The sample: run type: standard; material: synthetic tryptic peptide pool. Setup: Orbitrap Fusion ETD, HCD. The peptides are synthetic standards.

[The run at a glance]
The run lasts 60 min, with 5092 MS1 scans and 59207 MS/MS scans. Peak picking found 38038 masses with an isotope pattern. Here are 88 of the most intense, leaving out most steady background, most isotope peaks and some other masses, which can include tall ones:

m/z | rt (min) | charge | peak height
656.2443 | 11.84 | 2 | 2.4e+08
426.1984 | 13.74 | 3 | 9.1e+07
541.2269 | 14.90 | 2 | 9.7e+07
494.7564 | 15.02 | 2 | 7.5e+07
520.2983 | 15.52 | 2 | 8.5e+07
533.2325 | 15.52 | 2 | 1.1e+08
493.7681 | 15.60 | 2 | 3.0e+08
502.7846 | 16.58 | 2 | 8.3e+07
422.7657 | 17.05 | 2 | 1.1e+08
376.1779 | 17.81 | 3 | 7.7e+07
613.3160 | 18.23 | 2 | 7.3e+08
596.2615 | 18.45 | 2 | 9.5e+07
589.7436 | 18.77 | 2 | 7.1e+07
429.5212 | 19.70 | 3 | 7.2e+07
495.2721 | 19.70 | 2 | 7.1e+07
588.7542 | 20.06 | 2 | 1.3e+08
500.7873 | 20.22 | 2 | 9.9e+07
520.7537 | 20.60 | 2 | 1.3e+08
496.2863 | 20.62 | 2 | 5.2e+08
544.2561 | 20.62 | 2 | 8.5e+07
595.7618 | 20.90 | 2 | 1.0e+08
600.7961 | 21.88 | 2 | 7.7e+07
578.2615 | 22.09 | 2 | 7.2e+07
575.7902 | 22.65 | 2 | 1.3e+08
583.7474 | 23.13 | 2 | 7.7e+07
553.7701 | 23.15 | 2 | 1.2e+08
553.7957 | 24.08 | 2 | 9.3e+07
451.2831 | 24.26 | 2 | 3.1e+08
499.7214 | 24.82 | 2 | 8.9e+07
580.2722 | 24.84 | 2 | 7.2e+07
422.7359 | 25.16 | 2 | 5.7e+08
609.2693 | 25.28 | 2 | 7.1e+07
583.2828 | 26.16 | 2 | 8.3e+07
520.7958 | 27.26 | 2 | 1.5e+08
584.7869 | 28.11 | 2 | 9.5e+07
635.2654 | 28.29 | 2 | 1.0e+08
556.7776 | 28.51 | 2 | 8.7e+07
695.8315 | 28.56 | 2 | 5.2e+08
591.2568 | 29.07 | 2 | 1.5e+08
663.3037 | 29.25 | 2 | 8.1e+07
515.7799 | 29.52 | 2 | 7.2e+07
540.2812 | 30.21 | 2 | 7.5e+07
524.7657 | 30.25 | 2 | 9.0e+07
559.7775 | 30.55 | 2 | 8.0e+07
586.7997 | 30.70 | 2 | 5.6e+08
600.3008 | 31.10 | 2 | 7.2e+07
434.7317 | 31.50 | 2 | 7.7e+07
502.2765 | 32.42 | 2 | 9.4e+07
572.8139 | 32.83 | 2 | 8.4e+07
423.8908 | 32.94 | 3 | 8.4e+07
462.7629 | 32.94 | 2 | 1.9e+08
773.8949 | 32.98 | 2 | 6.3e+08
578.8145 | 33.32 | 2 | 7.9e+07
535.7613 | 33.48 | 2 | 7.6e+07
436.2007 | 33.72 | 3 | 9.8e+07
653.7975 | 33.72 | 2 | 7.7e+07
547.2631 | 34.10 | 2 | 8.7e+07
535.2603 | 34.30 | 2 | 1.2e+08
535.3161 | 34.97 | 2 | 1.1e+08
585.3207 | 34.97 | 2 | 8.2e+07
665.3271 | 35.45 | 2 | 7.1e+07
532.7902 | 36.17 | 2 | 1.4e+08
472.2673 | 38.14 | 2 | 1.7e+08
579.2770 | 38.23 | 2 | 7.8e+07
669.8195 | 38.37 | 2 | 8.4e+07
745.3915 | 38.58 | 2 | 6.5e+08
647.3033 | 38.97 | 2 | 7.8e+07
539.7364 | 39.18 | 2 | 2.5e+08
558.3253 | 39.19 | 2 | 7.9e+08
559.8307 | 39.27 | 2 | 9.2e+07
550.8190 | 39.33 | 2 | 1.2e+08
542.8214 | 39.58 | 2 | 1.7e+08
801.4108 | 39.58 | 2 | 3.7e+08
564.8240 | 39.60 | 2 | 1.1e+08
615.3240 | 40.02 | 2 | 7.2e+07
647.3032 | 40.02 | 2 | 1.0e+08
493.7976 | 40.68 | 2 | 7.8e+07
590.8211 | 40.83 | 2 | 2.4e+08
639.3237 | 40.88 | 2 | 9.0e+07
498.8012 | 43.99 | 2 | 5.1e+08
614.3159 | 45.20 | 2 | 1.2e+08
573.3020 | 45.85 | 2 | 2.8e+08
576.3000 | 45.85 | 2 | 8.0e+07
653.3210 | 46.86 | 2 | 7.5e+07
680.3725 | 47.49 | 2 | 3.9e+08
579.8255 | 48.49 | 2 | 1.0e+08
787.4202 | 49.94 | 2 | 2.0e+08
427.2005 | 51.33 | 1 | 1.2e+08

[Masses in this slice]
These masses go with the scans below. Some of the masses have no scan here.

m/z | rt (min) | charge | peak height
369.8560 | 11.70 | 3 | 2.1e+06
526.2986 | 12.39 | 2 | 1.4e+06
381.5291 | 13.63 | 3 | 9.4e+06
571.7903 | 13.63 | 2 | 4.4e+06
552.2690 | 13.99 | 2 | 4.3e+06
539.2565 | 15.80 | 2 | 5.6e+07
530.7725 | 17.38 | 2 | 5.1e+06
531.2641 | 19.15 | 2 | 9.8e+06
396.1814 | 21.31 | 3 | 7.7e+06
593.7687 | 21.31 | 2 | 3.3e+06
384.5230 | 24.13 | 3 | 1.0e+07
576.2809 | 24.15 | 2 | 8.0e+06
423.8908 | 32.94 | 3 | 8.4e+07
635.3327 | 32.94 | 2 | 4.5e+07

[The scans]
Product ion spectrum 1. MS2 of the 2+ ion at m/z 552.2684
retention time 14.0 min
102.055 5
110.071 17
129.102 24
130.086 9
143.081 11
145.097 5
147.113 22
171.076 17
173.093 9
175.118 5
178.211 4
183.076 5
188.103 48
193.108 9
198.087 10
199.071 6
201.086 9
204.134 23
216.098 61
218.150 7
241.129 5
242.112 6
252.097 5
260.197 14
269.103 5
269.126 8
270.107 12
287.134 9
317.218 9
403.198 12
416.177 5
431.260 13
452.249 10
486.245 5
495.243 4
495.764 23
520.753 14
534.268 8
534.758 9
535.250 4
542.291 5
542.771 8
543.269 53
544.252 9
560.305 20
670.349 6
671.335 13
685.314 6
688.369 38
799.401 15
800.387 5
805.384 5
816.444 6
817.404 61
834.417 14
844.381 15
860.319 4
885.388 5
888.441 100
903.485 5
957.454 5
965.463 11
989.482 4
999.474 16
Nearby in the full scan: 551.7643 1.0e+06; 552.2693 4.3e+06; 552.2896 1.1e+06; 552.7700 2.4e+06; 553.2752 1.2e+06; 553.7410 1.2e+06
Matched peaks:
y1	147.113
y2	204.134
y3	317.218
y4	431.260
y5	560.305
y7	817.404
y8	888.441
y9	989.482
y9^2	495.243
b2	216.098
b3	287.134
b4	416.177
y1-18	129.102
y1-17	130.086
y5-18	542.291
y6-18	670.349
y6-17	671.335
y9-18^2	486.245
b2-18	198.087
b2-17	199.071
b3-18	269.126
b3-17	270.107
a2	188.103
precursor-18^2	543.269
internal-TA-28	145.097
internal-TA	173.093
internal-AE-18	183.076
internal-AE	201.086
imm E	102.055
Suggested sequence: NTAEQENLGK (99%)

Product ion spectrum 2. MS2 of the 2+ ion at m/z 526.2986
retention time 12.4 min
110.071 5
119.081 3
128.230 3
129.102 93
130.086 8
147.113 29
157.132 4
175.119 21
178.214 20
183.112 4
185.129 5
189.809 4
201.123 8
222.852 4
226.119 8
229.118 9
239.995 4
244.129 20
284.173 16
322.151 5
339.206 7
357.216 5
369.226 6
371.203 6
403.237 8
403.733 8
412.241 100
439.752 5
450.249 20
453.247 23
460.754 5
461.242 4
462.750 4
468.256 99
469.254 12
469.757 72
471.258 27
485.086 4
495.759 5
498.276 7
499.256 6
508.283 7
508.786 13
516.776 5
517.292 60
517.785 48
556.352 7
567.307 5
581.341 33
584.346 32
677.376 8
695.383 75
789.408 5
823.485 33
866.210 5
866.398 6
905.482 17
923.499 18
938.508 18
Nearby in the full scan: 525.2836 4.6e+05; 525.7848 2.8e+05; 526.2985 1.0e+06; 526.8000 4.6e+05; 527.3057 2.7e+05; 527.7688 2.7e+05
Matched peaks:
y1	147.113
y2	284.173
y3	371.203
y4	468.256
y5	581.341
y6	695.383
y7	823.485
y7^2	412.241
y8	938.508
y8^2	469.757
b2	229.118
b3	357.216
b4	471.258
b5	584.346
b8	905.482
b8^2	453.247
y1-18	129.102
y1-17	130.086
y4-18	450.249
y4-17^2	226.119
y6-18	677.376
y7-18^2	403.237
y7-17^2	403.733
y8-18^2	460.754
y8-17^2	461.242
b3-18	339.206
b5-17	567.307
a2	201.123
a5	556.352
precursor-18^2	517.292
precursor-17^2	517.785
internal-DK	244.129
internal-PSH	322.151
imm H	110.071
y4 isotope	469.254
Suggested sequence: LDKNLPSHK (99%)

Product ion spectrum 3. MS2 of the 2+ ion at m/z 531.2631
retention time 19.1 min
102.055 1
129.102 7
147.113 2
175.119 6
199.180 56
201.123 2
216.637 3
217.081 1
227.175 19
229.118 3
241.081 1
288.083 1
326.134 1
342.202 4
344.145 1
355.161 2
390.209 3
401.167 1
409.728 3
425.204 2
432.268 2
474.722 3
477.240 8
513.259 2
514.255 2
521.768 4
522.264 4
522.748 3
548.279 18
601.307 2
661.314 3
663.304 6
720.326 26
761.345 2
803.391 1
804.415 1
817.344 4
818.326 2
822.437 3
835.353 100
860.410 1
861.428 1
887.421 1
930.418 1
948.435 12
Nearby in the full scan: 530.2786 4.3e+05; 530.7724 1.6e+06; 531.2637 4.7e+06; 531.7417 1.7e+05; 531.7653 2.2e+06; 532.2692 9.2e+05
Matched peaks:
y1	175.119
y3	390.209
y4	477.240
y5	548.279
y6	663.304
y7	720.326
y8	835.353
y9	948.435
y9^2	474.722
b2	227.175
b3	342.202
b5	514.255
y8-18	817.344
y8-17	818.326
y9-18	930.418
a2	199.180
precursor-18^2	522.264
precursor-17^2	522.748
internal-LN(+0.98)-28	201.123
internal-LN(+0.98)	229.118
internal-N(+0.98)GD	288.083
internal-LN(+0.98)GD	401.167
Suggested sequence: LLN(+0.98)GDASTNR (99%)

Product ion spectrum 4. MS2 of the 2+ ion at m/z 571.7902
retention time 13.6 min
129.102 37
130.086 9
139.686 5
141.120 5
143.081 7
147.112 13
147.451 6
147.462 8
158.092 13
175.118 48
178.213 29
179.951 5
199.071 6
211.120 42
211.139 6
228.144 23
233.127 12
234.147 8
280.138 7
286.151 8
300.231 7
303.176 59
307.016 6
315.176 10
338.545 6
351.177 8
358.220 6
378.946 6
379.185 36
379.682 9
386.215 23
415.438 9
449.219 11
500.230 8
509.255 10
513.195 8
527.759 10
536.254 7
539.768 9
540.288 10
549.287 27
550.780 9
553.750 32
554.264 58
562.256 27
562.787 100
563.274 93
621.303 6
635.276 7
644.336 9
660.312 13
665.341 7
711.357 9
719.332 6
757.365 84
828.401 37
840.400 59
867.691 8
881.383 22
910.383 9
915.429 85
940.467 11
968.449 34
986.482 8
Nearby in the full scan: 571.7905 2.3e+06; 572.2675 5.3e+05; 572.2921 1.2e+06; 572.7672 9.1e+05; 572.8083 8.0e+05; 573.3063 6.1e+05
Matched peaks:
y1	175.118
y3	303.176
y6	660.312
y7	757.365
y7^2	379.185
y8	828.401
y9	915.429
b2	228.144
b3	315.176
b4	386.215
b7	711.357
b8	840.400
b9^2	449.219
b10	968.449
y1-17	158.092
y3-17	286.151
y10-17^2	527.759
b2-17	211.120
a4	358.220
a10	940.467
precursor-18^2	562.787
y7^2 isotope	379.682
Suggested sequence: ARSAPPMEGAR (99%)

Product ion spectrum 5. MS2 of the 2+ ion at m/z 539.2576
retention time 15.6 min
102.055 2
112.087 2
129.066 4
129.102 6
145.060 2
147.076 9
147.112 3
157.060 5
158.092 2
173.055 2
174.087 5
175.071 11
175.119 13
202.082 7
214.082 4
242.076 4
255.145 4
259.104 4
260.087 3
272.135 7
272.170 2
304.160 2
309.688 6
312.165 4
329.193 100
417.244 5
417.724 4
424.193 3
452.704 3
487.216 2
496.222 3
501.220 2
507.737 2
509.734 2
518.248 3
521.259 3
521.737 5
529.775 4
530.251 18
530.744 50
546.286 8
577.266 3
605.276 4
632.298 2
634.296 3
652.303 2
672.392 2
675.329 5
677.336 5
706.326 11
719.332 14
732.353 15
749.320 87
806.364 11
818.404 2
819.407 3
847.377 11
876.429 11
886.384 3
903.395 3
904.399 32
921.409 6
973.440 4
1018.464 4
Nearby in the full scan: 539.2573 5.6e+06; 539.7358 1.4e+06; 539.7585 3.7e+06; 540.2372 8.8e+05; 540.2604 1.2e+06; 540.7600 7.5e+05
Matched peaks:
y1	175.119
y2	272.170
y3	329.193
y7	719.332
y9	921.409
b2	272.135
b5	577.266
b6	634.296
b7	749.320
b9	903.395
y1-17	158.092
y2-17	255.145
y3-17	312.165
y9-17	904.399
y9-17^2	452.704
b9-17	886.384
precursor-18^2	530.251
precursor-17^2	530.744
internal-AG	129.066
internal-GN(+0.98)-28	145.060
internal-GN(+0.98)	173.055
imm R-17	112.087
Suggested sequence: RDSFAGN(+0.98)GPR (99%)

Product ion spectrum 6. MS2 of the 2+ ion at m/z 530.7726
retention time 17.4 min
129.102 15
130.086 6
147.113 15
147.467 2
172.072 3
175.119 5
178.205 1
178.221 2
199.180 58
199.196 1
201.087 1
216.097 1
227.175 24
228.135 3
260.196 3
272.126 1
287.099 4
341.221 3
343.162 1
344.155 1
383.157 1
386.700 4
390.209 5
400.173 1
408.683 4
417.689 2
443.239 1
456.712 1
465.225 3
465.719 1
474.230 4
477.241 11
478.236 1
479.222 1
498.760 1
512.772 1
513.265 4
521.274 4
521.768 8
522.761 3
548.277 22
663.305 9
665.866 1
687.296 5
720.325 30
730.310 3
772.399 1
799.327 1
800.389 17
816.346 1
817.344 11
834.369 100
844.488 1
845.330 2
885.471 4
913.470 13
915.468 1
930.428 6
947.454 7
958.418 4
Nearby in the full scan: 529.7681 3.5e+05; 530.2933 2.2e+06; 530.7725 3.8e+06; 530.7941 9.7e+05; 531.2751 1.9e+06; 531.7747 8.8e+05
Relative to scan 3, the neutral mass is about 0.98 Da lighter. Shared peaks include that scan's b2, y1, y3, y4, y5, y6 and y7. Moved by the same mass, divided by the ion's charge: that scan's b3 to 341.221, b5 to 513.265, y8 to 834.369, y9 to 947.454, y9^2 to 474.230.
Matched peaks:
y1	175.119
y3	390.209
y4	477.241
y5	548.277
y6	663.305
y7	720.325
y8	834.369
y8^2	417.689
y9	947.454
y9^2	474.230
b2	227.175
b3	341.221
b5	513.265
y8-17	817.344
y8-18^2	408.683
y9-17	930.428
y9-18^2	465.225
y9-17^2	465.719
a2	199.180
precursor-18^2	521.768
internal-NG	172.072
internal-TN	216.097
internal-LN	228.135
internal-NGD	287.099
y4 isotope	478.236
Suggested sequence: LLNGDASTNR (99%)

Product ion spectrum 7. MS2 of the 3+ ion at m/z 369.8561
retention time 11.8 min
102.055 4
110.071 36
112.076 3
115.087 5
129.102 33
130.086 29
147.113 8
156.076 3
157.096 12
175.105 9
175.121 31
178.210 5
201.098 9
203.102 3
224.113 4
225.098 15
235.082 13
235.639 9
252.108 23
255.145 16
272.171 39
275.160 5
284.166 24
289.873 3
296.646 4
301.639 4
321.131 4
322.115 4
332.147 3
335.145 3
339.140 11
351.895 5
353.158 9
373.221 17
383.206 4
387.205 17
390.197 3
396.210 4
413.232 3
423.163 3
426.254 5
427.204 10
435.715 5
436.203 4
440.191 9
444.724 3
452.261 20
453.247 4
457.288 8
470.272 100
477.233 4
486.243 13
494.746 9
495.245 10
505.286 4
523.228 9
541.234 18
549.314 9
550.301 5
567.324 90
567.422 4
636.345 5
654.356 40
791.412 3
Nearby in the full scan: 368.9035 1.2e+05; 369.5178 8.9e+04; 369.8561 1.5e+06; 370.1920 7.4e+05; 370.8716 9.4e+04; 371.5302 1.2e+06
Matched peaks:
y1	175.121
y2	272.171
y3	373.221
y4	470.272
y4^2	235.639
y5	567.324
y5^2	284.166
y6	654.356
y7	791.412
y7^2	396.210
b2	203.102
b5	541.234
y2-17	255.145
y4-18	452.261
y5-18	549.314
y5-17	550.301
y5-18^2	275.160
y6-18	636.345
y7-18^2	387.205
y8-17^2	444.724
y9-18^2	494.746
y9-17^2	495.245
b5-18	523.228
a2	175.105
internal-NH-28	224.113
internal-HS	225.098
internal-NH	252.108
internal-NHS-18	321.131
internal-TNH-18	335.145
internal-NHS	339.140
internal-TNH	353.158
internal-TNHS	440.191
imm H	110.071
Suggested sequence: TTNHSPPTPR (99%)

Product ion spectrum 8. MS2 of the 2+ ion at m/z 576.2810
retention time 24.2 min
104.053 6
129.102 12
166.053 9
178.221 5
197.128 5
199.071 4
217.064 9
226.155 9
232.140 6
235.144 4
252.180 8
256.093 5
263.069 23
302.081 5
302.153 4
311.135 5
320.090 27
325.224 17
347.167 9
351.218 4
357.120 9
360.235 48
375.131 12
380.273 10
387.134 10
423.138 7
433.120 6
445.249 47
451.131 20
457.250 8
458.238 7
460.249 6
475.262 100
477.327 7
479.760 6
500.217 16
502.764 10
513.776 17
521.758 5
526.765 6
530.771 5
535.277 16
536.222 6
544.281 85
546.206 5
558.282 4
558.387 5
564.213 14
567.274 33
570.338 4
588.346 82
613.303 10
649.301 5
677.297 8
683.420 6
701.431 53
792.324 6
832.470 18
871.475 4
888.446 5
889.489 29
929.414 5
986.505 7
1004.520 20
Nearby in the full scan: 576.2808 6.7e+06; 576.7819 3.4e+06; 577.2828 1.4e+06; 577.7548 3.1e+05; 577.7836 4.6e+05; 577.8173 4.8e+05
Matched peaks:
y3	360.235
y4	475.262
y5	588.346
y6	701.431
y6^2	351.218
y7	832.470
y8	889.489
y8^2	445.249
y9	1004.520
y9^2	502.764
b2	263.069
b3	320.090
b4	451.131
b5	564.213
b6	677.297
b7	792.324
y1-18	129.102
y4-18	457.250
y4-17	458.238
b2-64	199.071
b3-64	256.093
b3-18	302.081
b4-64	387.134
b4-18	433.120
b5-64	500.217
b5-18	546.206
b6-64	613.303
a4	423.138
a5	536.222
a6	649.301
precursor-64^2	544.281
precursor-18^2	567.274
internal-GML	302.153
imm M	104.053
Suggested sequence: M(+15.99)N(+0.98)GMLLN(+0.98)GRK (99%)

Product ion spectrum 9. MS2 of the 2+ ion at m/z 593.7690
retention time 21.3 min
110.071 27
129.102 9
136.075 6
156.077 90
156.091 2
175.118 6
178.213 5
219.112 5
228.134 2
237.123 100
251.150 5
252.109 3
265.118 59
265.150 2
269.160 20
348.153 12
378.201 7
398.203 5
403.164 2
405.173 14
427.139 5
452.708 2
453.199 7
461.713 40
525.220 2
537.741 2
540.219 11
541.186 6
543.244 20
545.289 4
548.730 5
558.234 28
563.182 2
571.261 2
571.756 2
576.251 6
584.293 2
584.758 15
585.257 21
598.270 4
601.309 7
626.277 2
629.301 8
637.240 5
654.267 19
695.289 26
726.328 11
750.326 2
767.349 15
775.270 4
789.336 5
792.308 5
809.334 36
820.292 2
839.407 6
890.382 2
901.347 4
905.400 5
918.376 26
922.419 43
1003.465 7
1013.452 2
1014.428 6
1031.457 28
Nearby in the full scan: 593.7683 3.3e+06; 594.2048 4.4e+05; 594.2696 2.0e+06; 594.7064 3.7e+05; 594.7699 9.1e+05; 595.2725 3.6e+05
Matched peaks:
y1	156.077
y2	269.160
y3	398.203
y4	558.234
y5	695.289
y5^2	348.153
y6	809.334
y6^2	405.173
y7	922.419
y7^2	461.713
y8^2	543.244
b2	265.118
b3	378.201
b5	629.301
b6	789.336
b7	918.376
b8	1031.457
y2-18	251.150
y4-18	540.219
y6-17	792.308
y7-17	905.400
y7-18^2	452.708
y7-17^2	453.199
b7-17	901.347
b8-18	1013.452
b8-17	1014.428
a2	237.123
a5	601.309
a7	890.382
a8	1003.465
precursor-18^2	584.758
precursor-17^2	585.257
internal-LN	228.134
internal-NH	252.109
internal-C(+57.02)EL	403.164
internal-HC(+57.02)E	427.139
internal-LNHC(+57.02)	525.220
internal-NHC(+57.02)E	541.186
imm H	110.071
imm Y	136.075
Suggested sequence: TYLNHC(+57.02)ELH (99%)

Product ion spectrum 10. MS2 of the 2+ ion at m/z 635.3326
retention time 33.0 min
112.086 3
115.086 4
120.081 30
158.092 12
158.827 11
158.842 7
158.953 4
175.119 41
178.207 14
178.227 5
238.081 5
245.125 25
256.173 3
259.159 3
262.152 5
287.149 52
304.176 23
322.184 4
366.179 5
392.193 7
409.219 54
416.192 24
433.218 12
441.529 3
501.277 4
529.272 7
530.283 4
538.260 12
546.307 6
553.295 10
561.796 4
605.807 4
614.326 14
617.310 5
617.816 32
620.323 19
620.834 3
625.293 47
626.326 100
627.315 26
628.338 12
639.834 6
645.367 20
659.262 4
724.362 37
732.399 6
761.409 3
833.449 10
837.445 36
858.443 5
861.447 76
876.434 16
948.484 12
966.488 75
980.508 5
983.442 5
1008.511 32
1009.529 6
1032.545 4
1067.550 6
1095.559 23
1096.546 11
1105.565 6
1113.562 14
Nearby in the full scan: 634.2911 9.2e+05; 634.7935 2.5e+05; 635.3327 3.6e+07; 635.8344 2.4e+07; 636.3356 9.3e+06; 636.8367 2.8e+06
Matched peaks:
y1	175.119
y2	262.152
y3	409.219
y4	538.260
y5	625.293
y6	724.362
y7	837.445
y8	966.488
y9^2	561.796
b2	304.176
b3	433.218
b4	546.307
b5	645.367
b6	732.399
b7	861.447
b8	1008.511
b9	1095.559
y1-17	158.092
y2-17	245.125
y3-17	392.193
y8-18	948.484
y9-17	1105.565
b2-17	287.149
b3-17	416.192
b4-17	529.272
b5-17	628.338
a7	833.449
a8	980.508
a9	1067.550
precursor-18^2	626.326
imm R-17	112.086
imm F	120.081
b4-17 isotope	530.283
b8 isotope	1009.529
b9 isotope	1096.546
Suggested sequence: FRELVSEFSR (99%)

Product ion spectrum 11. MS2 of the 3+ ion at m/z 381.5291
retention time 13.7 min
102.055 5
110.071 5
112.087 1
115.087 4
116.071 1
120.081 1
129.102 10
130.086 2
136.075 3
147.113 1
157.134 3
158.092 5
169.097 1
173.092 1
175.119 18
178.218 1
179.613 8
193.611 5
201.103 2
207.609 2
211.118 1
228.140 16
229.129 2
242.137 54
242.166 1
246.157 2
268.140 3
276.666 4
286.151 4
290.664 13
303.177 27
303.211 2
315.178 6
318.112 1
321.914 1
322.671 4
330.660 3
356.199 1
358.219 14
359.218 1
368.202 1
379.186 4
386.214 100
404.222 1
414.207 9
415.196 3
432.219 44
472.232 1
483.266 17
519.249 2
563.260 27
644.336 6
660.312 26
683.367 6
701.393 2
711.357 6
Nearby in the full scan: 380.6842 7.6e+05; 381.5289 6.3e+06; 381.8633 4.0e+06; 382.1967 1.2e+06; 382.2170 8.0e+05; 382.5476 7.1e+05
Same neutral mass as scan 4, at another charge and at about the same time. Shared peaks include scan 4's b3, b4, b7, y1, y3, y6 and y7^2.
Matched peaks:
y1	175.119
y2	246.157
y3	303.177
y4	432.219
y5	563.260
y6	660.312
y6^2	330.660
y7^2	379.186
b3	315.178
b3^2	158.092
b4	386.214
b4^2	193.611
b5	483.266
b5^2	242.137
b6^2	290.664
b7	711.357
y2-17	229.129
y3-17	286.151
y4-18	414.207
y4-17	415.196
y4-18^2	207.609
b2-17	211.118
b4-18	368.202
a4	358.219
a7	683.367
internal-AP	169.097
internal-MEG	318.112
imm E	102.055
imm R-17	112.087
a4 isotope	359.218
Suggested sequence: ARSAPPMEGAR (99%)

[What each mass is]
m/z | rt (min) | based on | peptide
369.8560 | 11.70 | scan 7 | TTNHSPPTPR
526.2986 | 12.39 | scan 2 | LDKNLPSHK
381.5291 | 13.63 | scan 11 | ARSAPPMEGAR
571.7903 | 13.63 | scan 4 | ARSAPPMEGAR
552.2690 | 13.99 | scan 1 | NTAEQENLGK
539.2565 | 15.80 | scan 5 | RDSFAGN(+0.98)GPR
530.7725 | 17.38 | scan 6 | LLNGDASTNR
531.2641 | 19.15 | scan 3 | LLN(+0.98)GDASTNR
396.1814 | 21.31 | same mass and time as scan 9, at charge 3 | TYLNHC(+57.02)ELH
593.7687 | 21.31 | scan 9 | TYLNHC(+57.02)ELH
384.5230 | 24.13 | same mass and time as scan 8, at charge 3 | M(+15.99)N(+0.98)GMLLN(+0.98)GRK
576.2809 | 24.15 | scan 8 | M(+15.99)N(+0.98)GMLLN(+0.98)GRK
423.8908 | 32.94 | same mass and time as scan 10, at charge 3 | FRELVSEFSR
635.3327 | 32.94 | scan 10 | FRELVSEFSR